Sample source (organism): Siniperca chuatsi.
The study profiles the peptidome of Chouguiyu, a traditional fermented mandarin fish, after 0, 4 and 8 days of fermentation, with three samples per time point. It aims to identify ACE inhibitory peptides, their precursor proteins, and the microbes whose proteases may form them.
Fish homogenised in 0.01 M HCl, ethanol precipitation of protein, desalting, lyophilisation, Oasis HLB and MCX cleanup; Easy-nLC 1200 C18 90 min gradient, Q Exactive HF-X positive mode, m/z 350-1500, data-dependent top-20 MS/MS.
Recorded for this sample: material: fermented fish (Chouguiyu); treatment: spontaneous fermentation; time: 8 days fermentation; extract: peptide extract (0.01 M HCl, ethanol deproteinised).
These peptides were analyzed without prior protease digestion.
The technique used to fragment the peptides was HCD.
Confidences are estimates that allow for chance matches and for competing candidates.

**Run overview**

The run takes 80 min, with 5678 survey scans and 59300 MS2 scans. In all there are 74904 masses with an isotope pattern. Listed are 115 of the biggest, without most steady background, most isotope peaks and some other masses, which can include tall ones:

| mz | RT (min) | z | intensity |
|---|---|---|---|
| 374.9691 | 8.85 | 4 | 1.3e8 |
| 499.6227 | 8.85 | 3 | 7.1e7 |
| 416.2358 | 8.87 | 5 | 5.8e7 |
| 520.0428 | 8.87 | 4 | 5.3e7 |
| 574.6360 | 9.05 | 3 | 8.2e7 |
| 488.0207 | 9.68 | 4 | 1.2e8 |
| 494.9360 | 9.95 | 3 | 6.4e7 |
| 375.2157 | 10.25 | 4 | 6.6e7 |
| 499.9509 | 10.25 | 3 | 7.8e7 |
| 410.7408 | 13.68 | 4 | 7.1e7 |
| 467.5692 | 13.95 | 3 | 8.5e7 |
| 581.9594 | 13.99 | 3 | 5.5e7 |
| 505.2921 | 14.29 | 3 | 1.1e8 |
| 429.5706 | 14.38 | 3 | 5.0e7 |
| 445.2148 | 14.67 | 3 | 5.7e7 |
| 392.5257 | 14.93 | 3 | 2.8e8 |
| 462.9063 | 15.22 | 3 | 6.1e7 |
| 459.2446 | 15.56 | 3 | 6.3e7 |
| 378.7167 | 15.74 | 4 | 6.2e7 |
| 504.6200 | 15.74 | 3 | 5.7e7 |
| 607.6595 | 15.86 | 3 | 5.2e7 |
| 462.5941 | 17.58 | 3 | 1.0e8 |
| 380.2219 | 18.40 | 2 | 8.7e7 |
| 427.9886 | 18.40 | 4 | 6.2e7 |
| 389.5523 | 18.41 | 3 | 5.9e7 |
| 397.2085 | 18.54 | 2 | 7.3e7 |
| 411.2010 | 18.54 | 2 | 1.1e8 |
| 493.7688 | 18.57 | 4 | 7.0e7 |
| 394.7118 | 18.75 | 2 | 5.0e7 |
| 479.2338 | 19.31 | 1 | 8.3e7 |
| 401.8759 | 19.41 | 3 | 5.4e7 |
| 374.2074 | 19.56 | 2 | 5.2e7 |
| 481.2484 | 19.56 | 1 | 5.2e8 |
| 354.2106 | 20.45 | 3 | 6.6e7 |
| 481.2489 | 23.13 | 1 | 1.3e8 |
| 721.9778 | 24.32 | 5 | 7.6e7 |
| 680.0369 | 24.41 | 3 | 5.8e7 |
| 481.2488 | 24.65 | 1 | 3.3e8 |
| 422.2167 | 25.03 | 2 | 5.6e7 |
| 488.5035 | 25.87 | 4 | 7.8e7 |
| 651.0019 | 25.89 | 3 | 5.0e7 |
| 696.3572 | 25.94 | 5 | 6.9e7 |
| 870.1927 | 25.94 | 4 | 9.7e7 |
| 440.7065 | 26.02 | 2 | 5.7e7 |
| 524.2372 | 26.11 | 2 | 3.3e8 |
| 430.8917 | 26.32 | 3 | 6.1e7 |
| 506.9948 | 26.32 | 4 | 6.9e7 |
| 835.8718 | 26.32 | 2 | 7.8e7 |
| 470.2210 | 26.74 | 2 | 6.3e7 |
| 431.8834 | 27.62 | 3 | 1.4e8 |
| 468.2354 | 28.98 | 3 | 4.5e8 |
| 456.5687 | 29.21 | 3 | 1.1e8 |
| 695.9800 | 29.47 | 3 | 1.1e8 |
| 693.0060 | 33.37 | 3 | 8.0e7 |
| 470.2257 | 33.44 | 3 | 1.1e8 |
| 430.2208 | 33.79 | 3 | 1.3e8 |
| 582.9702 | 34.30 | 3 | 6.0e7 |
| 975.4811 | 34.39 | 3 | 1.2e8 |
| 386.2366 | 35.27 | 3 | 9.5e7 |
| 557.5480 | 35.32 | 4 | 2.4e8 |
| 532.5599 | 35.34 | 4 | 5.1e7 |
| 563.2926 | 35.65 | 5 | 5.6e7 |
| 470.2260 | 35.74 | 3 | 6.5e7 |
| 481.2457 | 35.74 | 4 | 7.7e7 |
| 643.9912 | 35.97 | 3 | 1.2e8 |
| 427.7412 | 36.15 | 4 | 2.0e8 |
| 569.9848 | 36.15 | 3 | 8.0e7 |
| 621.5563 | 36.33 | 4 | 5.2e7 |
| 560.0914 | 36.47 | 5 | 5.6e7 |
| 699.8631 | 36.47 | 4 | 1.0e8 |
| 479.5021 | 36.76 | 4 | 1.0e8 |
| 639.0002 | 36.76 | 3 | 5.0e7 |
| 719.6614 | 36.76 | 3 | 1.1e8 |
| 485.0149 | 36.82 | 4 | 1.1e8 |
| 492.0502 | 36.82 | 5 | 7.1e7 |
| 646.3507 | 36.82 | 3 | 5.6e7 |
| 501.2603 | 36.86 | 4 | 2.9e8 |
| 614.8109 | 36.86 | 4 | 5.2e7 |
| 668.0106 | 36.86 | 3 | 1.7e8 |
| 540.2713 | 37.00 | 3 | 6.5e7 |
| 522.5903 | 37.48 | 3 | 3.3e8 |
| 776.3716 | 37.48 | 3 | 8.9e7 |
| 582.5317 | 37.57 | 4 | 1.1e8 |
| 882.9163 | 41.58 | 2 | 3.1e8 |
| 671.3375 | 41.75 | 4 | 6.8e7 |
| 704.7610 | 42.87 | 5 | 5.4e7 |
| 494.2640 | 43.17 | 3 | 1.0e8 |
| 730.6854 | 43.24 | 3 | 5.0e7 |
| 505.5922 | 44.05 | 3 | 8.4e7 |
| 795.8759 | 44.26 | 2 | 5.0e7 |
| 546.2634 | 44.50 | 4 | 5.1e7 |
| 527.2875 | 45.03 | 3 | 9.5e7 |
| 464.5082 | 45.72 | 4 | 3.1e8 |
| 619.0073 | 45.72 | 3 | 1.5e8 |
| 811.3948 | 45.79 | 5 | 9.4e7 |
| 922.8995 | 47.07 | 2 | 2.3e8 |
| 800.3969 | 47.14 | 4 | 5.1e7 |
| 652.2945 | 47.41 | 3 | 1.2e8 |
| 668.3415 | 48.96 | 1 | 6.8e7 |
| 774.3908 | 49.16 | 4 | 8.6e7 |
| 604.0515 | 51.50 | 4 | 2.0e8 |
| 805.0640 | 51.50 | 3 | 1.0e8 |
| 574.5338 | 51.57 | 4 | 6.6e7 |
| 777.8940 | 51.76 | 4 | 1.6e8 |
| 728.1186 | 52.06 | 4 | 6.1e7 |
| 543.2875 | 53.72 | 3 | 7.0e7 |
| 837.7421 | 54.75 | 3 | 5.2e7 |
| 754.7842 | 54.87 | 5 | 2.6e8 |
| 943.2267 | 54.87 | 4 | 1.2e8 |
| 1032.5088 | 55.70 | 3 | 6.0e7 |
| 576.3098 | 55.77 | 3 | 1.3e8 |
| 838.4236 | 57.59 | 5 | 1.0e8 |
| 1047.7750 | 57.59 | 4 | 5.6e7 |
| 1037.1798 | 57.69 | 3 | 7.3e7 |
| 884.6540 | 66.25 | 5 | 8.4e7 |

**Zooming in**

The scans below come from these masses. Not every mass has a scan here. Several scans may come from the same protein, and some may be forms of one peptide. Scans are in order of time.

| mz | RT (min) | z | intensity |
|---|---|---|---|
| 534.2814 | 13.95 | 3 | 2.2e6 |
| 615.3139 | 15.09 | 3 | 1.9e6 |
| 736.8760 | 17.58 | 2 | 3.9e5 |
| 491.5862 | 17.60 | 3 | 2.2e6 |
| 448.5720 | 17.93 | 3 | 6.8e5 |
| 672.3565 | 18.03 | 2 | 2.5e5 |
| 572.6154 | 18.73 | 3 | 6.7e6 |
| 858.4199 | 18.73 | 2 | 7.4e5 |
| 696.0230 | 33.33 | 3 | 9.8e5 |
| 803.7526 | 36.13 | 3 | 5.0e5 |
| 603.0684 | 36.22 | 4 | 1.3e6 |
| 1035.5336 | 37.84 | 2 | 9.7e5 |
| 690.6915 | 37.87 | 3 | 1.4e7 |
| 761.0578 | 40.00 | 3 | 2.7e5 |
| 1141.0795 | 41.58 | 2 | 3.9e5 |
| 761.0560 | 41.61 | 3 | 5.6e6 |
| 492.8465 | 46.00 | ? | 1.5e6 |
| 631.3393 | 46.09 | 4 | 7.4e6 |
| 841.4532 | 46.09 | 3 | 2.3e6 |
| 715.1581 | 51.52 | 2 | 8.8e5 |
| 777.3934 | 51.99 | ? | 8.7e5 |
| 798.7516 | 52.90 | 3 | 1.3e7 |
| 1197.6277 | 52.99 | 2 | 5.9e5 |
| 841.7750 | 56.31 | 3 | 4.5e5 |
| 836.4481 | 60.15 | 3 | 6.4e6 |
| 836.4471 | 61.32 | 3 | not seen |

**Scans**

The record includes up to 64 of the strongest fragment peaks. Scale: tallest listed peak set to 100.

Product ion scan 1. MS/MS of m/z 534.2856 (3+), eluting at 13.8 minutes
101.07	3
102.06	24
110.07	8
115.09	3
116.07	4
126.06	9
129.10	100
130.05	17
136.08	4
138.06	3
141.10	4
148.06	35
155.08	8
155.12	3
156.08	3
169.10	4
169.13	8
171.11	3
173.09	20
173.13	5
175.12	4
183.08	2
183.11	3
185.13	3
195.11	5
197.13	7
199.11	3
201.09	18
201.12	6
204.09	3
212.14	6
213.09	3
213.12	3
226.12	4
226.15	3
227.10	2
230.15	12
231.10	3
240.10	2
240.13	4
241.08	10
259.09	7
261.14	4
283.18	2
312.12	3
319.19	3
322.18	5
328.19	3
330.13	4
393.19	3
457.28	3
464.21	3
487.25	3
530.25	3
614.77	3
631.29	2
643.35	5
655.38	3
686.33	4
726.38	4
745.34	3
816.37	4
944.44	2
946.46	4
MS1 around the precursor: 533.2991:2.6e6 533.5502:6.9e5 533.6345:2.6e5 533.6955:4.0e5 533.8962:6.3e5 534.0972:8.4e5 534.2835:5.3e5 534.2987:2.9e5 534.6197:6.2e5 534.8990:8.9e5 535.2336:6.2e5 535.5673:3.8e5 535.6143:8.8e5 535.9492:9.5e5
Peaks accounted for: 101.07 is Q immonium | 102.06 is E immonium | 129.10 is b2^2 | 130.05 is y1-H2O | 148.06 is y1 | 261.14 is y2 | 283.18 is internal-PGK | 319.19 is b6-H2O^2 | 328.19 is b6^2 | 457.28 is b4 | 655.38 is b6 | 946.46 is y9
Assignment: KKAEPTPGKMQGSLE 0.90
Likely co-fragmented peptide: AEEAEEQANTHMSR, charge 3, m/z 534.90; its peaks: 175.12 is y1 | 201.09 is b2 | 330.13 is b3 | 393.19 is y3 | 530.25 is y4 | 745.34 is y6 | 944.44 is y8

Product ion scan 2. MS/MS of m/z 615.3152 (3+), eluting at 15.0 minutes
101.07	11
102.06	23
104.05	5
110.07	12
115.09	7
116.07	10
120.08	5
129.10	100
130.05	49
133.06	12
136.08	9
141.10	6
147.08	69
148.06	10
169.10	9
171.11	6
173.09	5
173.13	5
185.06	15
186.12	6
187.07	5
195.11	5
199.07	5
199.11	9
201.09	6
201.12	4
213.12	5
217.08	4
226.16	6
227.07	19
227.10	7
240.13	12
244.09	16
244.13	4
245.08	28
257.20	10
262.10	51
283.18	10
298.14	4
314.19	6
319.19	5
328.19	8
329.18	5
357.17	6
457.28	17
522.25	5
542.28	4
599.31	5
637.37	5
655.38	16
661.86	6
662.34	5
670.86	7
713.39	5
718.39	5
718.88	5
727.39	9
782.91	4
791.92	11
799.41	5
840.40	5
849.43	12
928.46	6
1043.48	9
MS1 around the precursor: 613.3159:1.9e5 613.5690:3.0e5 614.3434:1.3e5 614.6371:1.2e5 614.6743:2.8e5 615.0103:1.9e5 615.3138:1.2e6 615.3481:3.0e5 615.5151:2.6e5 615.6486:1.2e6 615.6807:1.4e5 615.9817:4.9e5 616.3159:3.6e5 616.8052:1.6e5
Relative to scan 1, the neutral mass is about 243.09 Da heavier. The peaks in common include that scan's b2^2, b4, b6 and b6^2.
Peaks accounted for: 101.07 is Q immonium | 102.06 is E immonium | 104.05 is M immonium | 129.10 is b2^2 | 130.05 is y1-NH3 | 147.08 is y1 | 171.11 is internal-PT-CO | 173.09 is internal-AE-CO | 173.13 is internal-SL-CO | 186.12 is internal-GK | 199.11 is internal-PT | 201.09 is internal-AE | 201.12 is internal-SL | 227.10 is internal-EP | 244.09 is y2-H2O | 245.08 is y2-NH3 | 257.20 is b2 | 262.10 is y2 | 283.18 is internal-PGK | 298.14 is internal-AEP | 319.19 is b6-H2O^2 | 328.19 is b6^2 | 329.18 is internal-KAE | 457.28 is b4 | 637.37 is b6-H2O | 655.38 is b6 | 662.34 is b13-NH3^2 | 670.86 is b13^2 | 718.39 is b14-H2O^2 | 718.88 is b14-NH3^2 | 727.39 is b14^2 | 782.91 is b15-H2O^2 | 791.92 is b15^2 | 849.43 is b16^2
Assignment: KKAEPTPGKMQGSLEDQ 0.90

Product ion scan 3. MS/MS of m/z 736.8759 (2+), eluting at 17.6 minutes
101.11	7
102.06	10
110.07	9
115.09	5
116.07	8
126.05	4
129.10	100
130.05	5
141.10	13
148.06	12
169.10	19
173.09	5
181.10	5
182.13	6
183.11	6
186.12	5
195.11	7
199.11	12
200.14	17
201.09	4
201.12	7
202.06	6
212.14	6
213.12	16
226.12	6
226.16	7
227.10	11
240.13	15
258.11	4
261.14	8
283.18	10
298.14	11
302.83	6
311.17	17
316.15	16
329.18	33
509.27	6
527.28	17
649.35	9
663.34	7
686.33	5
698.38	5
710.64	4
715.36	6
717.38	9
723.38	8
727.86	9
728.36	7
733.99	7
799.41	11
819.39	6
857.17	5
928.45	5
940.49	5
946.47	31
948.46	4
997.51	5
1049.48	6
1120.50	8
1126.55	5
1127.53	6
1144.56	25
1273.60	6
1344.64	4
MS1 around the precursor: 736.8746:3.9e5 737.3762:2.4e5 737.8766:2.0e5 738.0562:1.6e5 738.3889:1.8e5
Relative to scan 1, this peptide measures about 128.10 Da lighter. Recurring here: scan 1's y1, y2 and y9. Moved by the same mass: scan 1's b4 to 329.18 (b3 here), b6 to 527.28 (b5 here).
Peaks accounted for: 101.11 is a1 | 102.06 is E immonium | 130.05 is y1-H2O | 148.06 is y1 | 182.13 is b2-H2O | 183.11 is b2-NH3 | 200.14 is b2 | 261.14 is y2 | 283.18 is internal-PGK | 298.14 is internal-AEP | 311.17 is b3-H2O | 329.18 is b3 | 509.27 is b5-H2O | 527.28 is b5 | 663.34 is b13^2 | 727.86 is precursor-H2O^2 | 728.36 is precursor-NH3^2 | 928.45 is y9-H2O | 940.49 is b9 | 946.47 is y9 | 1126.55 is y11-H2O | 1127.53 is y11-NH3 | 1144.56 is y11 | 1273.60 is y12 | 1344.64 is y13
Assignment: KAEPTPGKMQGSLE 0.99

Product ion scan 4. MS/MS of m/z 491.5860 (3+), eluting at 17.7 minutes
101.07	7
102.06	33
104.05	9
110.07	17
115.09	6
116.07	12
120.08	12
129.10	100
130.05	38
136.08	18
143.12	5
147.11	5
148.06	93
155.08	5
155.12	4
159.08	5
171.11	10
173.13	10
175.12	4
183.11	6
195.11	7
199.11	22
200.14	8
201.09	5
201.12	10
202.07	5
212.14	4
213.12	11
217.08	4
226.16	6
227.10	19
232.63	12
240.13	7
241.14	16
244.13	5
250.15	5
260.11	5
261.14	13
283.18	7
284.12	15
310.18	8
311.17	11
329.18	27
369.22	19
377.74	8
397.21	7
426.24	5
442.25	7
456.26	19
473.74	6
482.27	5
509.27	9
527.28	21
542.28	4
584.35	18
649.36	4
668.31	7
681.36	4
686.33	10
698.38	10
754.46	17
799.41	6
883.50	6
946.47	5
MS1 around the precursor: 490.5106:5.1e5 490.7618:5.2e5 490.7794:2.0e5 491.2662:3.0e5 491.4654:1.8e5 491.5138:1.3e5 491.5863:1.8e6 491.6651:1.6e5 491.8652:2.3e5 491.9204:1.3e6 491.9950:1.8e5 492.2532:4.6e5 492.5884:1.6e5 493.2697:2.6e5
Same neutral mass as scan 3, at another charge and at about the same time. The peaks in common include scan 3's b2, b3, b5, y1, y2 and y9.
Peaks accounted for: 101.07 is Q immonium | 102.06 is E immonium | 104.05 is M immonium | 130.05 is y1-H2O | 148.06 is y1 | 183.11 is b2-NH3 | 200.14 is b2 | 261.14 is y2 | 283.18 is internal-PGK | 311.17 is b3-H2O | 329.18 is b3 | 426.24 is b4 | 473.74 is y9^2 | 509.27 is b5-H2O | 527.28 is b5 | 681.36 is b7 | 946.47 is y9
Assignment: KAEPTPGKMQGSLE 0.99

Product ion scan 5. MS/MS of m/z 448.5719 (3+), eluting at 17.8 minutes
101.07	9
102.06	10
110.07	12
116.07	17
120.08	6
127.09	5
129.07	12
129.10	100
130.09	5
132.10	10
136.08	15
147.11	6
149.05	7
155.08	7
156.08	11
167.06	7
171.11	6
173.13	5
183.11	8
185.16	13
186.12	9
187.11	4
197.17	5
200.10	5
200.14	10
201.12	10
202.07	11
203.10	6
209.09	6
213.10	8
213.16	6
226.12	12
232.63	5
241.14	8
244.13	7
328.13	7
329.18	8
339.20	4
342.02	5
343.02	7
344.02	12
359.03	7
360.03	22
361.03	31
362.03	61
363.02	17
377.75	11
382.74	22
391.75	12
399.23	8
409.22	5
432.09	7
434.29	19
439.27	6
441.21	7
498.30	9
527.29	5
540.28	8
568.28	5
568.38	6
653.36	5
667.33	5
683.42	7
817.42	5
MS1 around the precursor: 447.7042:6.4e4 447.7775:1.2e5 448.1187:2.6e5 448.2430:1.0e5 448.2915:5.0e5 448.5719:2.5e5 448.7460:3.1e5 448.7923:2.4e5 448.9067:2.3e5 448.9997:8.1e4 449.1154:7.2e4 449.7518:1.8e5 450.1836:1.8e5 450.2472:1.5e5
Against scan 4, the neutral mass is about 129.04 Da lighter. Recurring here: scan 4's b2, b3 and b5. Shifted by that mass, divided by the ion's charge: that scan's y2 to 132.10 (y1 here), y9 to 817.42 (y8 here), y9^2 to 409.22 (y8^2 here).
Peaks accounted for: 101.07 is Q immonium | 102.06 is E immonium | 132.10 is y1 | 183.11 is b2-NH3 | 200.14 is b2 | 201.12 is y2-H2O | 329.18 is b3 | 409.22 is y8^2 | 527.29 is b5 | 817.42 is y8
Assignment: KAEPTPGKMQGSL 0.90

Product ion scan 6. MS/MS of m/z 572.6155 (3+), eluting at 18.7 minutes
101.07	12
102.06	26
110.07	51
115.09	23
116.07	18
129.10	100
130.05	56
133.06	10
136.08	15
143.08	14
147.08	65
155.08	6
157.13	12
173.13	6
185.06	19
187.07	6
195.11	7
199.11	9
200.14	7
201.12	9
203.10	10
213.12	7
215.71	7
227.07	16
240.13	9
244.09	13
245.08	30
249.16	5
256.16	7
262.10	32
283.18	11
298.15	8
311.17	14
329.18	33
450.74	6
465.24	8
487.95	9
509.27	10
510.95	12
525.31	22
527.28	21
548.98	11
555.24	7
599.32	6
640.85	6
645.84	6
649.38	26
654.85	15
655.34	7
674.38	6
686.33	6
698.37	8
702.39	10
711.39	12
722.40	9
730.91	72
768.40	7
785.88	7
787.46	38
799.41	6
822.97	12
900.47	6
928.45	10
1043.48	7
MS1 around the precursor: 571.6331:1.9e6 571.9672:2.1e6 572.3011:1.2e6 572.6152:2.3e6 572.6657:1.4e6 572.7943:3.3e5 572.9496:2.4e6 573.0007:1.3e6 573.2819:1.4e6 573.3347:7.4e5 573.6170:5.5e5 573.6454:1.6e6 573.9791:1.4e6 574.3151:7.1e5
Against scan 2, the neutral mass is about 128.10 Da lighter. Shared peaks include scan 2's y1 and y2. Shifted by that mass: that scan's b4 to 329.18 (b3 here), b6 to 527.28 (b5 here).
Peaks accounted for: 101.07 is Q immonium | 102.06 is E immonium | 130.05 is y1-NH3 | 147.08 is y1 | 200.14 is b2 | 244.09 is y2-H2O | 245.08 is y2-NH3 | 262.10 is y2 | 283.18 is internal-PGK | 311.17 is b3-H2O | 329.18 is b3 | 509.27 is b5-H2O | 527.28 is b5
Assignment: KAEPTPGKMQGSLEDQ 0.90

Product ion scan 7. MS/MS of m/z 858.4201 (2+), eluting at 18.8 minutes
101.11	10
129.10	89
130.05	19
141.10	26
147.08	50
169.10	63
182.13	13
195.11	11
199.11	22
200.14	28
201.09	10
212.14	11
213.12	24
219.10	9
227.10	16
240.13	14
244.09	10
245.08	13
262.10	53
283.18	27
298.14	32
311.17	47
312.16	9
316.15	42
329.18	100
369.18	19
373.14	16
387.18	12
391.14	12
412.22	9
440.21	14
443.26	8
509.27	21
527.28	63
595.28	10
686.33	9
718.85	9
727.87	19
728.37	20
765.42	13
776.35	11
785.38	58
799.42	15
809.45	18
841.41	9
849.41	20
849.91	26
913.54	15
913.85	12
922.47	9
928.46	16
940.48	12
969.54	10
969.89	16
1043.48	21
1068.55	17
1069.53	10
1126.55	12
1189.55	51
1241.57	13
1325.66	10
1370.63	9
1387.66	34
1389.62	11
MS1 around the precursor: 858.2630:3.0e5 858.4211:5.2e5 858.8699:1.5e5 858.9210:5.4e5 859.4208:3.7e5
Same neutral mass as scan 6, in a different charge state and at about the same time. Recurring here: scan 6's b2, b3, b5, y1 and y2.
Peaks accounted for: 101.11 is a1 | 130.05 is y1-NH3 | 147.08 is y1 | 182.13 is b2-H2O | 199.11 is internal-PT | 200.14 is b2 | 201.09 is internal-AE | 227.10 is internal-EP | 244.09 is y2-H2O | 245.08 is y2-NH3 | 262.10 is y2 | 283.18 is internal-PGK | 298.14 is internal-AEP | 311.17 is b3-H2O | 312.16 is b3-NH3 | 329.18 is b3 | 373.14 is y3-H2O | 387.18 is internal-GSLE | 391.14 is y3 | 509.27 is b5-H2O | 527.28 is b5 | 595.28 is y11^2 | 727.87 is b14^2 | 728.37 is b14^2 13C | 776.35 is y7 | 785.38 is b15^2 | 809.45 is b8 | 849.41 is precursor-H2O^2 | 849.91 is precursor-NH3^2 | 922.47 is b9-H2O | 940.48 is b9 | 1068.55 is b10 | 1189.55 is y11 | 1370.63 is y13-NH3 | 1387.66 is y13
Assignment: KAEPTPGKMQGSLEDQ 0.99

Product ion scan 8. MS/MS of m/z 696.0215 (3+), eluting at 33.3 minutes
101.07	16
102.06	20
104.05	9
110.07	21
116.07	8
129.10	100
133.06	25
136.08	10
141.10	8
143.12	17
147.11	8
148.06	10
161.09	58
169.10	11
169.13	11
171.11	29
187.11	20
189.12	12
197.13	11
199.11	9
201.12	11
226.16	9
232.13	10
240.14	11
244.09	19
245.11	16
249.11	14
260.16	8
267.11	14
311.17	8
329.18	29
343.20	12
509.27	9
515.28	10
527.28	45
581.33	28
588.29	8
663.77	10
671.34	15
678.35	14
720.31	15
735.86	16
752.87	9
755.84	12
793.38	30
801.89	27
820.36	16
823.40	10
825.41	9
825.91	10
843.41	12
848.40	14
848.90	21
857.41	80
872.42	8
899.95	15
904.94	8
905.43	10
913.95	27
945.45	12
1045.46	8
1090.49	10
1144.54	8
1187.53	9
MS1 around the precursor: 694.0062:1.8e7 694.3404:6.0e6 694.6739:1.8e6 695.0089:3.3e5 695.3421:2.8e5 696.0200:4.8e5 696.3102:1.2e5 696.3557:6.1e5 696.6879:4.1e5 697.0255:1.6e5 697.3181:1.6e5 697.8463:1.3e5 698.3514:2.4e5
Peaks accounted for: 101.07 is Q immonium | 102.06 is E immonium | 104.05 is M immonium | 161.09 is y2 | 260.16 is y3 | 311.17 is b3-H2O | 329.18 is b3 | 509.27 is b5-H2O | 527.28 is b5 | 671.34 is b13^2 | 735.86 is b14^2 | 793.38 is b15^2 | 848.40 is b16-H2O^2 | 848.90 is b16-NH3^2 | 857.41 is b16^2 | 905.43 is b17-NH3^2 | 913.95 is b17^2
Assignment: KAEPTPGKM(ox)QGSLEDQIVAA 0.80 / KAEPTP(ox)GKMQGSLEDQIVAA 0.05
The doubt is over which residue is modified.

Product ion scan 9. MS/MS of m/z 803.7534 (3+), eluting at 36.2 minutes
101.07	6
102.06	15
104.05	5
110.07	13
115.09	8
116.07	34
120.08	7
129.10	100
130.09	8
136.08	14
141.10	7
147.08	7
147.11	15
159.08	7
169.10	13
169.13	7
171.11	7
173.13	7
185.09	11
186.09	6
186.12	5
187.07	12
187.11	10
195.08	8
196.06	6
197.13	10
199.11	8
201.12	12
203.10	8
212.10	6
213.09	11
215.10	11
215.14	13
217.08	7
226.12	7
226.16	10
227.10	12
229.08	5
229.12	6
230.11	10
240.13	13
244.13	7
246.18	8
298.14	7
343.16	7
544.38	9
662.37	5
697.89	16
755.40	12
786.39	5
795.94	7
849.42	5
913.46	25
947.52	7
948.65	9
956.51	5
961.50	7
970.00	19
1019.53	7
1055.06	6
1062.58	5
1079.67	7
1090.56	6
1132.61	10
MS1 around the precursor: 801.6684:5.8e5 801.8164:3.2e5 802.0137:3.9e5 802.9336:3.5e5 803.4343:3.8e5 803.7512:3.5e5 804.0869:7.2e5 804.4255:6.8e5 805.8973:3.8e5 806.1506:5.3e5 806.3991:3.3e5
Peaks accounted for: 101.07 is Q immonium | 102.06 is E immonium | 104.05 is M immonium | 116.07 is y1 | 129.10 is b2^2 | 212.10 is y2-H2O | 213.09 is y2-NH3 | 230.11 is y2 | 298.14 is internal-AEP | 849.42 is b16^2 | 913.46 is b17^2 | 961.50 is b18-NH3^2 | 970.00 is b18^2 | 1019.53 is b19^2 | 1055.06 is b20^2 | 1090.56 is b21^2
Assignment: KKAEPTPGKMQGSLEDQIVAANP 0.90

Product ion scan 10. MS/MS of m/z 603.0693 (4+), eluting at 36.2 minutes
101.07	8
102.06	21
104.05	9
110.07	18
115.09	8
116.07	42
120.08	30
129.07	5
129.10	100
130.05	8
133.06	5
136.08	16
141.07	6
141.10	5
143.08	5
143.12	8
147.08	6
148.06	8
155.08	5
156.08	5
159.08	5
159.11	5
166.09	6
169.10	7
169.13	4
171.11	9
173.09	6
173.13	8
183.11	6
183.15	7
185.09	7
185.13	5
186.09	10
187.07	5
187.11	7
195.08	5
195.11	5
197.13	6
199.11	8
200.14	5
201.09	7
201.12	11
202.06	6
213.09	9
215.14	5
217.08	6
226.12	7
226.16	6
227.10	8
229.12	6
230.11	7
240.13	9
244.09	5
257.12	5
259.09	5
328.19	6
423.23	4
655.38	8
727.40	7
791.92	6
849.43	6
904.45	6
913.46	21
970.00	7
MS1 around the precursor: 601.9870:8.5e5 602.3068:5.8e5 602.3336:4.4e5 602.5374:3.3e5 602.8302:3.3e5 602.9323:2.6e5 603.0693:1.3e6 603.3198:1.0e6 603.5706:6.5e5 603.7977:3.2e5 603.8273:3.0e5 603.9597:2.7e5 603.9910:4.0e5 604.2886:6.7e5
Same neutral mass as scan 9, in a different charge state and at about the same time. The peaks in common include scan 9's b2^2, b16^2, b17^2, b18^2, y1 and y2.
Peaks accounted for: 101.07 is Q immonium | 102.06 is E immonium | 104.05 is M immonium | 116.07 is y1 | 129.10 is b2^2 | 213.09 is y2-NH3 | 230.11 is y2 | 257.12 is internal-AAN | 328.19 is b6^2 | 655.38 is b6 | 727.40 is b14^2 | 791.92 is b15^2 | 849.43 is b16^2 | 904.45 is b17-H2O^2 | 913.46 is b17^2 | 970.00 is b18^2
Assignment: KKAEPTPGKMQGSLEDQIVAANP 0.90

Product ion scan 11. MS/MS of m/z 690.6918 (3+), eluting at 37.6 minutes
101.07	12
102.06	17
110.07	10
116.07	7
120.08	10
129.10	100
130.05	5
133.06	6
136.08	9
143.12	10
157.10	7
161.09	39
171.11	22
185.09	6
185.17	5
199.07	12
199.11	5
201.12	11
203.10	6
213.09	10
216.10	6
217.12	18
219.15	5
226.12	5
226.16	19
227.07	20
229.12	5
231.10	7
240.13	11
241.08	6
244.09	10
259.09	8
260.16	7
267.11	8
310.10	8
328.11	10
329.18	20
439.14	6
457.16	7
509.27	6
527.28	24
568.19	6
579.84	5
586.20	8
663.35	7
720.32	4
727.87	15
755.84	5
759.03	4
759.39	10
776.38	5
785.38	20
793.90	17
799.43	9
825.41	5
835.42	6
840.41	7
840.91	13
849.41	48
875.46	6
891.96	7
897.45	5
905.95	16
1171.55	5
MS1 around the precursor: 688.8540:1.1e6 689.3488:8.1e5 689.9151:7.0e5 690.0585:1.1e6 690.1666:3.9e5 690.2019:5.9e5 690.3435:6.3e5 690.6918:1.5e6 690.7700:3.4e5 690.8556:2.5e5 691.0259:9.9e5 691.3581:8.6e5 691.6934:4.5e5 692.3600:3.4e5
Relative to scan 7, the neutral mass is about 354.23 Da heavier. Recurring here: scan 7's b3, b5, b14^2 and b15^2.
Peaks accounted for: 101.07 is Q immonium | 102.06 is E immonium | 161.09 is y2 | 260.16 is y3 | 329.18 is b3 | 509.27 is b5-H2O | 527.28 is b5 | 663.35 is b13^2 | 727.87 is b14^2 | 776.38 is b15-H2O^2 | 785.38 is b15^2 | 840.41 is b16-H2O^2 | 840.91 is b16-NH3^2 | 849.41 is b16^2 | 897.45 is b17-NH3^2 | 905.95 is b17^2
Assignment: KAEPTPGKMQGSLEDQIVAA 0.90

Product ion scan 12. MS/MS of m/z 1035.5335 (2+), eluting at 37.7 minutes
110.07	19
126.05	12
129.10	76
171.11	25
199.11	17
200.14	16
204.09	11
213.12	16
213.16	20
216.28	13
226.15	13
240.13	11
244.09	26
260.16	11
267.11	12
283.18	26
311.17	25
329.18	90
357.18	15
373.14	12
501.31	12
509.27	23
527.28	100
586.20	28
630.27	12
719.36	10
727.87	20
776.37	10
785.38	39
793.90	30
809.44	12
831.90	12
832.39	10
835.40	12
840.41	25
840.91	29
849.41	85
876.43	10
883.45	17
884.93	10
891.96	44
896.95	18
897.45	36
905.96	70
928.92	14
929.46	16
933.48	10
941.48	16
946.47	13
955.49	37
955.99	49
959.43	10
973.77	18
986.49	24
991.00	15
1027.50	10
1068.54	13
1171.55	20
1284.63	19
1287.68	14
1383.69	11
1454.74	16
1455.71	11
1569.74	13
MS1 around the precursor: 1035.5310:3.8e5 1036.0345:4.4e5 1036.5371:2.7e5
Same neutral mass as scan 11, in a different charge state and at about the same time. The peaks in common include that scan's b3, b5, b14^2, b15^2, b16^2, b17^2 and y3.
Peaks accounted for: 171.11 is internal-VA | 199.11 is internal-PT | 200.14 is b2 | 213.16 is internal-IV | 244.09 is internal-DQ | 260.16 is y3 | 283.18 is internal-PGK | 311.17 is b3-H2O | 329.18 is b3 | 357.18 is internal-DQI | 373.14 is internal-EDQ | 501.31 is y5 | 509.27 is b5-H2O | 527.28 is b5 | 719.36 is b14-NH3^2 | 727.87 is b14^2 | 776.37 is b15-H2O^2 | 785.38 is b15^2 | 809.44 is b8 | 840.41 is b16-H2O^2 | 840.91 is b16-NH3^2 | 849.41 is b16^2 | 896.95 is b17-H2O^2 | 897.45 is b17-NH3^2 | 905.96 is b17^2 | 946.47 is b18-H2O^2 | 955.49 is b18^2 | 955.99 is b18^2 13C | 991.00 is b19^2 | 1068.54 is b10 | 1454.74 is b14 | 1569.74 is b15
Assignment: KAEPTPGKMQGSLEDQIVAA 0.99

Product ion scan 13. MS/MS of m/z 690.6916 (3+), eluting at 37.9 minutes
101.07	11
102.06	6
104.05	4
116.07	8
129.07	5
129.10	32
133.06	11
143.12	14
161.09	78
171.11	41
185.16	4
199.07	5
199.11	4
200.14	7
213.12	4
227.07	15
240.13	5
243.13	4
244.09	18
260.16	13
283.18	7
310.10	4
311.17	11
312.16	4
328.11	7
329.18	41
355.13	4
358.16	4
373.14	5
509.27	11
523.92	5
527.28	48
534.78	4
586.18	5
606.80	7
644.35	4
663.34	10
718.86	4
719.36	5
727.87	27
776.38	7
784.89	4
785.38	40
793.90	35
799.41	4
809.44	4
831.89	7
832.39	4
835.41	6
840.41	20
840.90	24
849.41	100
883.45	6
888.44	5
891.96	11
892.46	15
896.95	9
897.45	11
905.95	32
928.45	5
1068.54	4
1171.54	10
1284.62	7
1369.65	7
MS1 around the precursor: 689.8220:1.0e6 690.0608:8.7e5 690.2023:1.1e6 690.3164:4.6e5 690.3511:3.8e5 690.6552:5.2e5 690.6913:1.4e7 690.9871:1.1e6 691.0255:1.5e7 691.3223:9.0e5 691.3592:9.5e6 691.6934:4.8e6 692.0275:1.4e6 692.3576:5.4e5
The same neutral mass as scan 12, in a different charge state and at about the same time. The peaks in common include scan 12's b3, b5, b10, b14^2, b15^2, b16^2, b17^2 and y3.
Peaks accounted for: 101.07 is Q immonium | 102.06 is E immonium | 104.05 is M immonium | 143.12 is internal-VA-CO | 161.09 is y2 | 171.11 is internal-VA | 199.11 is internal-PT | 200.14 is b2 | 243.13 is internal-LE | 244.09 is internal-DQ | 260.16 is y3 | 283.18 is internal-PGK | 311.17 is b3-H2O | 312.16 is b3-NH3 | 329.18 is b3 | 355.13 is internal-EDQ-H2O | 358.16 is internal-LED | 373.14 is internal-EDQ | 509.27 is b5-H2O | 527.28 is b5 | 534.78 is b10^2 | 606.80 is b12^2 | 663.34 is b13^2 | 718.86 is b14-H2O^2 | 719.36 is b14-NH3^2 | 727.87 is b14^2 | 776.38 is b15-H2O^2 | 785.38 is b15^2 | 840.41 is b16-H2O^2 | 840.90 is b16-NH3^2 | 849.41 is b16^2 | 896.95 is b17-H2O^2 | 897.45 is b17-NH3^2 | 905.95 is b17^2 | 928.45 is y9-NH3 | 1068.54 is b10
Assignment: KAEPTPGKMQGSLEDQIVAA 0.99

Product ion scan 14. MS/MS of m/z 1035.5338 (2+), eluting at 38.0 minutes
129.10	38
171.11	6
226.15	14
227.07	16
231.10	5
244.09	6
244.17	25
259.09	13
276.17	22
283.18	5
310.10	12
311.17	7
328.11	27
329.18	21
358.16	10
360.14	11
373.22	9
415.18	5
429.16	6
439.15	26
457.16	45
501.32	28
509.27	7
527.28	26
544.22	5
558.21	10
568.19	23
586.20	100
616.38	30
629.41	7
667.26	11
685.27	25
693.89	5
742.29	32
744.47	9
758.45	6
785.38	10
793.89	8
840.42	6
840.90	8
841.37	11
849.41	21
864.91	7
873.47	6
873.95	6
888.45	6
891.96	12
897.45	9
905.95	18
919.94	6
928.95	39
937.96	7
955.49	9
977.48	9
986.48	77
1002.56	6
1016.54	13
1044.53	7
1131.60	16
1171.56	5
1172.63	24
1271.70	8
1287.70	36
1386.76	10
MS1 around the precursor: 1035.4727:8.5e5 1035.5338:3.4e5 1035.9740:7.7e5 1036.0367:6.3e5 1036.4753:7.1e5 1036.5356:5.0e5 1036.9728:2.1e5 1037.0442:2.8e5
Same neutral mass as scan 13, at another charge and at about the same time. Shared peaks include that scan's b3, b5, b15^2, b16^2 and b17^2.
Peaks accounted for: 311.17 is b3-H2O | 329.18 is b3 | 509.27 is b5-H2O | 527.28 is b5 | 785.38 is b15^2 | 840.90 is b16-NH3^2 | 849.41 is b16^2 | 905.95 is b17^2 | 955.49 is b18^2
Assignment: KAEPTPGKMQGSLEDQIVAA 0.90

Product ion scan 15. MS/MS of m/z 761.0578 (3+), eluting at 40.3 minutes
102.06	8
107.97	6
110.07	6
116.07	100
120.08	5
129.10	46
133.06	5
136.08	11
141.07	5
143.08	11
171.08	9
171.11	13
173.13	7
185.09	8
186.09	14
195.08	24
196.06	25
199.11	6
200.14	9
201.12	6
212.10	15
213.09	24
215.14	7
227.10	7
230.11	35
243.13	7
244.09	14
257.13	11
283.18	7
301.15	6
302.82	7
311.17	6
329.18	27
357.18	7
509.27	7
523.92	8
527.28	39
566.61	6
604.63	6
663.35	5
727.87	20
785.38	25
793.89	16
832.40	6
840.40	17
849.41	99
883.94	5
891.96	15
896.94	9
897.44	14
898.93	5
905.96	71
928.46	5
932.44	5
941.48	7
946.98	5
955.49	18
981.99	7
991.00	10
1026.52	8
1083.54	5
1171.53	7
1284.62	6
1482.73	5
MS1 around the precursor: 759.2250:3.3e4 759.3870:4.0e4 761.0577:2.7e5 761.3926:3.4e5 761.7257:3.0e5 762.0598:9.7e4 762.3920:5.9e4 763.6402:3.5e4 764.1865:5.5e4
Against scan 9, this peptide measures about 128.09 Da lighter. Recurring here: scan 9's y1 and y2. Shifted by that mass, divided by the ion's charge: that scan's b16^2 to 785.38 (b15^2 here), b17^2 to 849.41 (b16^2 here), b18^2 to 905.96 (b17^2 here), b19^2 to 955.49 (b18^2 here), b20^2 to 991.00 (b19^2 here).
Peaks accounted for: 102.06 is E immonium | 116.07 is y1 | 143.08 is internal-AA | 171.11 is internal-VA | 173.13 is internal-SL-CO | 186.09 is internal-QG | 199.11 is internal-PT | 200.14 is b2 | 201.12 is internal-SL | 212.10 is y2-H2O | 213.09 is y2-NH3 | 215.14 is internal-LE-CO | 227.10 is internal-EP | 230.11 is y2 | 243.13 is internal-LE | 244.09 is internal-DQ | 257.13 is internal-AAN | 283.18 is internal-PGK | 301.15 is y3 | 311.17 is b3-H2O | 329.18 is b3 | 357.18 is internal-DQI | 509.27 is b5-H2O | 527.28 is b5 | 663.35 is b13^2 | 727.87 is b14^2 | 785.38 is b15^2 | 840.40 is b16-H2O^2 | 849.41 is b16^2 | 896.94 is b17-H2O^2 | 897.44 is b17-NH3^2 | 905.96 is b17^2 | 928.46 is y18^2 | 946.98 is b18-NH3^2 | 955.49 is b18^2 | 981.99 is b19-H2O^2 | 991.00 is b19^2 | 1026.52 is b20^2 | 1083.54 is b21^2
Assignment: KAEPTPGKMQGSLEDQIVAANP 0.99

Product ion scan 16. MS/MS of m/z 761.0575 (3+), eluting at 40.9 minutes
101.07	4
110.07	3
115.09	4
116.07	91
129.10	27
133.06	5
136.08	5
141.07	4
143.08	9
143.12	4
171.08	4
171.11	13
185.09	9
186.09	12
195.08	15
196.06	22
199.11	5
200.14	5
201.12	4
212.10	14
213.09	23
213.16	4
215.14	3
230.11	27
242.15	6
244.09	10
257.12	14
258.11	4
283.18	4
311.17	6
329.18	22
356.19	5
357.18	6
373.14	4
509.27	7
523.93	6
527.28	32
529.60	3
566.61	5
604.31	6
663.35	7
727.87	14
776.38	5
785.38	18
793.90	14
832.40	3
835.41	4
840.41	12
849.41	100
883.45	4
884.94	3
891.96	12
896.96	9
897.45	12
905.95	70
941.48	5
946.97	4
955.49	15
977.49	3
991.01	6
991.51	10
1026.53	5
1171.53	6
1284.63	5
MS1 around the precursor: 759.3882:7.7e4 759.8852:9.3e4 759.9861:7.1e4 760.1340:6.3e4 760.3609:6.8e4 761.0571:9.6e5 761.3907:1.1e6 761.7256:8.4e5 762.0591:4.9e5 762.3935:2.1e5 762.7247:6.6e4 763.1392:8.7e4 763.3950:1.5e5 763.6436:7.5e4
Same precursor as scan 15. Shared peaks include that scan's b15^2, b16^2, b17^2, b18^2, b19^2, b20^2, y1 and y2.
Peaks accounted for: 101.07 is Q immonium | 115.09 is internal-AA-CO | 116.07 is y1 | 143.08 is internal-AA | 143.12 is internal-VA-CO | 171.11 is internal-VA | 186.09 is internal-QG | 199.11 is internal-PT | 200.14 is b2 | 201.12 is internal-SL | 212.10 is y2-H2O | 213.09 is y2-NH3 | 213.16 is internal-IV | 230.11 is y2 | 242.15 is internal-QI | 244.09 is internal-DQ | 257.12 is internal-AAN | 283.18 is internal-PGK | 311.17 is b3-H2O | 329.18 is b3 | 356.19 is internal-VAAN | 357.18 is internal-DQI | 373.14 is internal-EDQ | 509.27 is b5-H2O | 527.28 is b5 | 663.35 is b13^2 | 727.87 is b14^2 | 776.38 is b15-H2O^2 | 785.38 is b15^2 | 840.41 is b16-H2O^2 | 849.41 is b16^2 | 896.96 is b17-H2O^2 | 897.45 is b17-NH3^2 | 905.95 is b17^2 | 946.97 is b18-NH3^2 | 955.49 is b18^2 | 991.01 is b19^2 | 991.51 is b19^2 13C | 1026.53 is b20^2
Assignment: KAEPTPGKMQGSLEDQIVAANP 0.99

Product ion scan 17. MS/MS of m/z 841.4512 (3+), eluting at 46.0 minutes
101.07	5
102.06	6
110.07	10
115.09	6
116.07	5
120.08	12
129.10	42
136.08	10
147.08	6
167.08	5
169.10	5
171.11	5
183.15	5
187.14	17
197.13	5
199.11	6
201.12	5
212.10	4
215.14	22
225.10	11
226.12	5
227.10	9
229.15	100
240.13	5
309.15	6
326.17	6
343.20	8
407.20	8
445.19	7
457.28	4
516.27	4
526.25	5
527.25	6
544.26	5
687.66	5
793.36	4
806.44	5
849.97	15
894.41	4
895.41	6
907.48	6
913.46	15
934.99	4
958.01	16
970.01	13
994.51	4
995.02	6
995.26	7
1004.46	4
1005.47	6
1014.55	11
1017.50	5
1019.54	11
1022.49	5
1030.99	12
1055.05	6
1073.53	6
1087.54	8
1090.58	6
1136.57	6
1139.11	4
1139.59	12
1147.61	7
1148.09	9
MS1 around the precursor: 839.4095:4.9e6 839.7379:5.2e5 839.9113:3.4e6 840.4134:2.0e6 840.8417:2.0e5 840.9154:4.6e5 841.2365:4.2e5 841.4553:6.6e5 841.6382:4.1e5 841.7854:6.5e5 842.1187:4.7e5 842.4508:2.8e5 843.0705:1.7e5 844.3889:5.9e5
Relative to scan 10, this peptide measures about 113.08 Da heavier. The peaks in common include that scan's b2^2, b17^2 and b18^2. Shifted by that mass: that scan's y1 to 229.15 (y2 here), y2 to 343.20 (y3 here).
Peaks accounted for: 101.07 is Q immonium | 102.06 is E immonium | 129.10 is b2^2 | 229.15 is y2 | 326.17 is y3-NH3 | 343.20 is y3 | 445.19 is internal-SLED | 457.28 is b4 | 913.46 is b17^2 | 970.01 is b18^2 | 1019.54 is b19^2 | 1055.05 is b20^2 | 1090.58 is b21^2 | 1147.61 is b22^2
Assignment: KKAEPTPGKMQGSLEDQIVAANPL 0.90

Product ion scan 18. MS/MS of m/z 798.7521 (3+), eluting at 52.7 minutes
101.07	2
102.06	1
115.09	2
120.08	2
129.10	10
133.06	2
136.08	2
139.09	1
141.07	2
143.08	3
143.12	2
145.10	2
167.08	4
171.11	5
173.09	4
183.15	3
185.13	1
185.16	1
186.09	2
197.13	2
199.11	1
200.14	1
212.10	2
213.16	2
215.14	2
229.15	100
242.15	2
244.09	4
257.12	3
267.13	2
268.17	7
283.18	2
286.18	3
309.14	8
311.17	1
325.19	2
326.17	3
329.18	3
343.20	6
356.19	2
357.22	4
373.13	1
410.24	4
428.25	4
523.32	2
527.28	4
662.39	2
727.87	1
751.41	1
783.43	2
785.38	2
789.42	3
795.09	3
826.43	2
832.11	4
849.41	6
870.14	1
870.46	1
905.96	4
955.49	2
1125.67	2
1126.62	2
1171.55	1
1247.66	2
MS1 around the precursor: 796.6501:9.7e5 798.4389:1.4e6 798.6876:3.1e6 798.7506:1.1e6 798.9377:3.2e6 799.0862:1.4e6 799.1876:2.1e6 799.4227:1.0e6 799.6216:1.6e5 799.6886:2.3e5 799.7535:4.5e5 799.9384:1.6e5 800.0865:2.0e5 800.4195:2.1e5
Against scan 15, the neutral mass is about 113.08 Da heavier. Recurring here: that scan's b2, b3, b5, b14^2, b15^2, b16^2, b17^2 and b18^2. Shifted by that mass: that scan's y1 to 229.15 (y2 here), y2 to 343.20 (y3 here).
Peaks accounted for: 101.07 is Q immonium | 102.06 is E immonium | 115.09 is internal-AA-CO | 143.08 is internal-AA | 143.12 is internal-VA-CO | 171.11 is internal-VA | 185.16 is internal-IV-CO | 186.09 is internal-QG | 199.11 is internal-PT | 200.14 is b2 | 212.10 is internal-NP | 213.16 is internal-IV | 229.15 is y2 | 242.15 is internal-QI | 244.09 is internal-DQ | 257.12 is internal-AAN | 283.18 is internal-PGK | 311.17 is b3-H2O | 325.19 is y3-H2O | 326.17 is y3-NH3 | 329.18 is b3 | 343.20 is y3 | 356.19 is internal-VAAN | 373.13 is internal-EDQ | 527.28 is b5 | 727.87 is b14^2 | 785.38 is b15^2 | 849.41 is b16^2 | 905.96 is b17^2 | 955.49 is b18^2
Assignment: KAEPTPGKMQGSLEDQIVAANPL 0.90

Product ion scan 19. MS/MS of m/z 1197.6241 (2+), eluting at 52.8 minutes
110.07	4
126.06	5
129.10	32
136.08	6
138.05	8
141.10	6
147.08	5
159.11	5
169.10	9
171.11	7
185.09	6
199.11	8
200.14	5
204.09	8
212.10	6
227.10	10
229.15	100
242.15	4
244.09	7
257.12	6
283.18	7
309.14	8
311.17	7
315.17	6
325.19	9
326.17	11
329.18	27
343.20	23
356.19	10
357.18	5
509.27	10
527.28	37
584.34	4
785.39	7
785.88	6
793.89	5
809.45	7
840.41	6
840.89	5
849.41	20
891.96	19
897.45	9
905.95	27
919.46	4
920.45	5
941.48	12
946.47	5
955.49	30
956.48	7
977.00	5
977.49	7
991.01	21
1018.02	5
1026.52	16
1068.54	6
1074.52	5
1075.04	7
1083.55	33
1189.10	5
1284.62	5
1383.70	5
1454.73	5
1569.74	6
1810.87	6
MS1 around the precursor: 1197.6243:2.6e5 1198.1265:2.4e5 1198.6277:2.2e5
Same neutral mass as scan 18, in a different charge state and at about the same time. Recurring here: scan 18's b3, b5, b15^2, b16^2, b17^2, b18^2, y2 and y3.
Peaks accounted for: 171.11 is internal-VA | 199.11 is internal-PT | 200.14 is b2 | 212.10 is internal-NP | 227.10 is internal-EP | 229.15 is y2 | 242.15 is internal-QI | 244.09 is internal-DQ | 257.12 is internal-AAN | 283.18 is internal-PGK | 311.17 is b3-H2O | 325.19 is y3-H2O | 326.17 is y3-NH3 | 329.18 is b3 | 343.20 is y3 | 356.19 is internal-VAAN | 357.18 is internal-DQI | 509.27 is b5-H2O | 527.28 is b5 | 584.34 is y6 | 785.39 is b15^2 | 809.45 is b8 | 840.41 is b16-H2O^2 | 840.89 is b16-NH3^2 | 849.41 is b16^2 | 897.45 is b17-NH3^2 | 905.95 is b17^2 | 946.47 is b18-H2O^2 | 955.49 is b18^2 | 991.01 is b19^2 | 1018.02 is b20-NH3^2 | 1026.52 is b20^2 | 1068.54 is b10 | 1075.04 is b21-NH3^2 | 1083.55 is b21^2 | 1189.10 is precursor-NH3^2 | 1454.73 is b14 | 1569.74 is b15
Assignment: KAEPTPGKMQGSLEDQIVAANPL 0.99

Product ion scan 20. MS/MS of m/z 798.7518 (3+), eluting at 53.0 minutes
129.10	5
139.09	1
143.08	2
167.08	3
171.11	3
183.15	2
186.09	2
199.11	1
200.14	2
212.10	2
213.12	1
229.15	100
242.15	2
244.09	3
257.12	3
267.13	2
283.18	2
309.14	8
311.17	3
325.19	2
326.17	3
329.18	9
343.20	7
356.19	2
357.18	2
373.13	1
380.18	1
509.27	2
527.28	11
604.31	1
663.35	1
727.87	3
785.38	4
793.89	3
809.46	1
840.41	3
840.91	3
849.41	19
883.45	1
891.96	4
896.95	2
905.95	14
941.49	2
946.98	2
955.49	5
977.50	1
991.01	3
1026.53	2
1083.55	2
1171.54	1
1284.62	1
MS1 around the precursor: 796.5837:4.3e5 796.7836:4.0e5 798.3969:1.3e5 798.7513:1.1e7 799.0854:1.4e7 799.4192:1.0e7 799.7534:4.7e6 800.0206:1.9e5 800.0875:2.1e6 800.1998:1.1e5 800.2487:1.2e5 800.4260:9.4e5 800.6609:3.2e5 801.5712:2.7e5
The same neutral mass as scan 19, at another charge and at about the same time. The peaks in common include that scan's b16^2, b17^2, b18^2, b19^2, b20^2, b21^2, y2 and y3.
Peaks accounted for: 143.08 is internal-AA | 171.11 is internal-VA | 186.09 is internal-QG | 199.11 is internal-PT | 200.14 is b2 | 212.10 is internal-NP | 229.15 is y2 | 242.15 is internal-QI | 244.09 is internal-DQ | 257.12 is internal-AAN | 283.18 is internal-PGK | 311.17 is b3-H2O | 325.19 is y3-H2O | 326.17 is y3-NH3 | 329.18 is b3 | 343.20 is y3 | 356.19 is internal-VAAN | 357.18 is internal-DQI | 373.13 is internal-EDQ | 509.27 is b5-H2O | 527.28 is b5 | 663.35 is b13^2 | 727.87 is b14^2 | 785.38 is b15^2 | 809.46 is b8 | 840.41 is b16-H2O^2 | 840.91 is b16-NH3^2 | 849.41 is b16^2 | 896.95 is b17-H2O^2 | 905.95 is b17^2 | 955.49 is b18^2 | 991.01 is b19^2 | 1026.53 is b20^2 | 1083.55 is b21^2
Assignment: KAEPTPGKMQGSLEDQIVAANPL 0.99

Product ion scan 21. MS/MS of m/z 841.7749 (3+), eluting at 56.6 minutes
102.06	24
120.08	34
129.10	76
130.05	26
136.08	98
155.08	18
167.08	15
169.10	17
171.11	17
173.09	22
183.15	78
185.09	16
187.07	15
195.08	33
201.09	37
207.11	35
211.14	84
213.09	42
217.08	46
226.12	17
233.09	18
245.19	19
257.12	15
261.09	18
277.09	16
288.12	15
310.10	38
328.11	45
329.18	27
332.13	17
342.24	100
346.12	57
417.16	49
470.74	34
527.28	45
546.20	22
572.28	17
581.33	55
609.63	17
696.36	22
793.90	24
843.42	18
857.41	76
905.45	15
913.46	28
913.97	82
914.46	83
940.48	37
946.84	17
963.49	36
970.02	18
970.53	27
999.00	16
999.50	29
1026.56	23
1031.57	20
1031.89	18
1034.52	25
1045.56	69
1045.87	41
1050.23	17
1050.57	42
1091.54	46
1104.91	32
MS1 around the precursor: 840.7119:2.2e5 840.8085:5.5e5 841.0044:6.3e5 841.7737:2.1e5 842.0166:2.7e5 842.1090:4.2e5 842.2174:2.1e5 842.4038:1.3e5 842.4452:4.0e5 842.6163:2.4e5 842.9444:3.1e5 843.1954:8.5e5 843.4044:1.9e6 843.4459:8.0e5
Peaks accounted for: 102.06 is E immonium | 245.19 is y2 | 257.12 is internal-AAN | 329.18 is b3 | 342.24 is y3 | 527.28 is b5 | 581.33 is y6-NH3 | 857.41 is b16^2 | 913.46 is y17-NH3^2 | 963.49 is b18^2 | 999.00 is b19^2 | 999.50 is b19^2 13C | 1034.52 is b20^2 | 1091.54 is b21^2
Assignment: KAEPTPGKM(ox)QGSLEDQIVAANPLL 0.80 / KAEPTP(ox)GKMQGSLEDQIVAANPLL 0.10
The doubt is over which residue is modified.

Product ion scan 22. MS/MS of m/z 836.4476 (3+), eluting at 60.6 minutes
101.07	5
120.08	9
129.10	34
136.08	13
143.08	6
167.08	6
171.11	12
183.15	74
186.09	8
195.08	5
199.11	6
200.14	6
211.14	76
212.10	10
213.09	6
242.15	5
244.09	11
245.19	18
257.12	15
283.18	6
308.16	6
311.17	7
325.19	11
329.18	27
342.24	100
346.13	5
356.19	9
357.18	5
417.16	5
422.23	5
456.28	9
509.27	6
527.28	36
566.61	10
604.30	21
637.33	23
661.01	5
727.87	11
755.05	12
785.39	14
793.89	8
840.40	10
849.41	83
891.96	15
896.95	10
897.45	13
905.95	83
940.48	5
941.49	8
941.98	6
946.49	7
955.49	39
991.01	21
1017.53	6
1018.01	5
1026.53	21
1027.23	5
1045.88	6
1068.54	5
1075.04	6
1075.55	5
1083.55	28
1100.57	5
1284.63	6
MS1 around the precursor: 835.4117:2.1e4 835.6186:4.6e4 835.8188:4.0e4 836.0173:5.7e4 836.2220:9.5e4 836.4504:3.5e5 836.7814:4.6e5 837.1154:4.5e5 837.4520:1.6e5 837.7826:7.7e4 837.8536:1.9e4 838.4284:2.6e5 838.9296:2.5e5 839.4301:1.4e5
Compared with scan 18, this peptide measures about 113.09 Da heavier. The peaks in common include that scan's b2, b3, b5, b14^2, b15^2, b16^2, b17^2 and b18^2. Shifted by that mass: that scan's y2 to 342.24 (y3 here), y3 to 456.28 (y4 here).
Peaks accounted for: 101.07 is Q immonium | 143.08 is internal-AA | 171.11 is internal-VA | 183.15 is internal-PL-CO | 186.09 is internal-QG | 199.11 is internal-PT | 200.14 is b2 | 211.14 is internal-PL | 212.10 is internal-NP | 242.15 is internal-QI | 244.09 is internal-DQ | 245.19 is y2 | 257.12 is internal-AAN | 283.18 is internal-PGK | 311.17 is b3-H2O | 325.19 is internal-NPL | 329.18 is b3 | 342.24 is y3 | 356.19 is internal-VAAN | 357.18 is internal-DQI | 456.28 is y4 | 509.27 is b5-H2O | 527.28 is b5 | 727.87 is b14^2 | 785.39 is b15^2 | 840.40 is b16-H2O^2 | 849.41 is b16^2 | 896.95 is b17-H2O^2 | 897.45 is b17-H2O^2 13C | 905.95 is b17^2 | 946.49 is b18-H2O^2 | 955.49 is b18^2 | 991.01 is b19^2 | 1017.53 is b20-H2O^2 | 1018.01 is b20-NH3^2 | 1026.53 is b20^2 | 1068.54 is b10 | 1075.04 is b21-NH3^2 | 1083.55 is b21^2
Assignment: KAEPTPGKMQGSLEDQIVAANPLL 0.99

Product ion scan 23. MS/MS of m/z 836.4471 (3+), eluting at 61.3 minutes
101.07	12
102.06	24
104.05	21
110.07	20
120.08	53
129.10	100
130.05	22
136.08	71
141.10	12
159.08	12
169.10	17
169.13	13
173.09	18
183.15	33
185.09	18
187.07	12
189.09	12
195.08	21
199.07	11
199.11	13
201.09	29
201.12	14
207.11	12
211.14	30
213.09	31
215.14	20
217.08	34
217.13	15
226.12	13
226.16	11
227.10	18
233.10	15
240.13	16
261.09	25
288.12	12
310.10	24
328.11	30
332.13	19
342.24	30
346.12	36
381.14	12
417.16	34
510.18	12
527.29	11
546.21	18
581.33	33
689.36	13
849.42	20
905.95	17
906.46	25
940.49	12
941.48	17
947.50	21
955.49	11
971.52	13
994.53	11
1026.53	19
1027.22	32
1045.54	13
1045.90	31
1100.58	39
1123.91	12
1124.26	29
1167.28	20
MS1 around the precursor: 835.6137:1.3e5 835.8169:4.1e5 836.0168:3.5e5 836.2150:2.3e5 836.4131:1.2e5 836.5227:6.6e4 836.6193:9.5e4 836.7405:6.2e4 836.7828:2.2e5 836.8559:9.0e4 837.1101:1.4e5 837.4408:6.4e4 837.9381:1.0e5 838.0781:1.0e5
Same precursor as scan 22. The peaks in common include that scan's b5, b16^2, b17^2, b18^2, b20^2 and y3.
Peaks accounted for: 101.07 is Q immonium | 102.06 is E immonium | 104.05 is M immonium | 342.24 is y3 | 527.29 is b5 | 581.33 is y6-NH3 | 849.42 is b16^2 | 905.95 is b17^2 | 906.46 is b17^2 13C | 940.49 is b9 | 955.49 is b18^2 | 1026.53 is b20^2
Assignment: KAEPTPGKMQGSLEDQIVAANPLL 0.90

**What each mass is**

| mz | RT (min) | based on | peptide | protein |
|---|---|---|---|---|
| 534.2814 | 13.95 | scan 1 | KKAEPTPGKMQGSLE | Fast skeletal muscle myosin heavy chain isoform 3 (G0YU50) |
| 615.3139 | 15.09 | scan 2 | KKAEPTPGKMQGSLEDQ | Fast skeletal muscle myosin heavy chain isoform 3 (G0YU50) |
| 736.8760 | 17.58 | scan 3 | KAEPTPGKMQGSLE | Fast skeletal muscle myosin heavy chain isoform 3 (G0YU50) |
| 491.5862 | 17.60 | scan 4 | KAEPTPGKMQGSLE | Fast skeletal muscle myosin heavy chain isoform 3 (G0YU50) |
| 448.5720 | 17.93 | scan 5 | KAEPTPGKMQGSL | Fast skeletal muscle myosin heavy chain isoform 3 (G0YU50) |
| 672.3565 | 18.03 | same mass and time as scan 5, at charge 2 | KAEPTPGKMQGSL | Fast skeletal muscle myosin heavy chain isoform 3 (G0YU50) |
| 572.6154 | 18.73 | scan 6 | KAEPTPGKMQGSLEDQ | Fast skeletal muscle myosin heavy chain isoform 3 (G0YU50) |
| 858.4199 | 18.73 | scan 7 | KAEPTPGKMQGSLEDQ | Fast skeletal muscle myosin heavy chain isoform 3 (G0YU50) |
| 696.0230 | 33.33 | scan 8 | KAEPTPGKM(ox)QGSLEDQIVAA (site uncertain) | Fast skeletal muscle myosin heavy chain isoform 3 (G0YU50) |
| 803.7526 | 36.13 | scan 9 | KKAEPTPGKMQGSLEDQIVAANP | Fast skeletal muscle myosin heavy chain isoform 3 (G0YU50) |
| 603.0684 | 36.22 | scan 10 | KKAEPTPGKMQGSLEDQIVAANP | Fast skeletal muscle myosin heavy chain isoform 3 (G0YU50) |
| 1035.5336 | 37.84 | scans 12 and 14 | KAEPTPGKMQGSLEDQIVAA | Fast skeletal muscle myosin heavy chain isoform 3 (G0YU50) |
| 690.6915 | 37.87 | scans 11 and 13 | KAEPTPGKMQGSLEDQIVAA | Fast skeletal muscle myosin heavy chain isoform 3 (G0YU50) |
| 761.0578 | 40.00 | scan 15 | KAEPTPGKMQGSLEDQIVAANP | Fast skeletal muscle myosin heavy chain isoform 3 (G0YU50) |
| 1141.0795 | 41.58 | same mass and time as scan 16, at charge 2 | KAEPTPGKMQGSLEDQIVAANP | Fast skeletal muscle myosin heavy chain isoform 3 (G0YU50) |
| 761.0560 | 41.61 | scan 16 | KAEPTPGKMQGSLEDQIVAANP | Fast skeletal muscle myosin heavy chain isoform 3 (G0YU50) |
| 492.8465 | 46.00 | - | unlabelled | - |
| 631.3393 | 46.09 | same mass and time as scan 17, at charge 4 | KKAEPTPGKMQGSLEDQIVAANPL | Fast skeletal muscle myosin heavy chain isoform 3 (G0YU50) |
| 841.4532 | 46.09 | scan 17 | KKAEPTPGKMQGSLEDQIVAANPL | Fast skeletal muscle myosin heavy chain isoform 3 (G0YU50) |
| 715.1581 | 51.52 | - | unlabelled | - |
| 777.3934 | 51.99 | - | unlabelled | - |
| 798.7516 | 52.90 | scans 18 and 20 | KAEPTPGKMQGSLEDQIVAANPL | Fast skeletal muscle myosin heavy chain isoform 3 (G0YU50) |
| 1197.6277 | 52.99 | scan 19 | KAEPTPGKMQGSLEDQIVAANPL | Fast skeletal muscle myosin heavy chain isoform 3 (G0YU50) |
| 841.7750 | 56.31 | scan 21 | KAEPTPGKM(ox)QGSLEDQIVAANPLL (site uncertain) | Fast skeletal muscle myosin heavy chain isoform 3 (G0YU50) |
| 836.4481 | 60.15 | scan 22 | KAEPTPGKMQGSLEDQIVAANPLL | Fast skeletal muscle myosin heavy chain isoform 3 (G0YU50) |
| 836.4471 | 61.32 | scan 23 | KAEPTPGKMQGSLEDQIVAANPLL | Fast skeletal muscle myosin heavy chain isoform 3 (G0YU50) |

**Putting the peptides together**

- Scans 1, 2, 3, 4, 5, 6, 7, 8, 9, 10, 11, 12, 13, 14, 15, 16, 17, 18, 19, 20, 21, 22 and 23: 11 peptides of Fast skeletal muscle myosin heavy chain isoform 3 (G0YU50, Siniperca chuatsi). These scans cover residues 205-229 of its 1937 residues.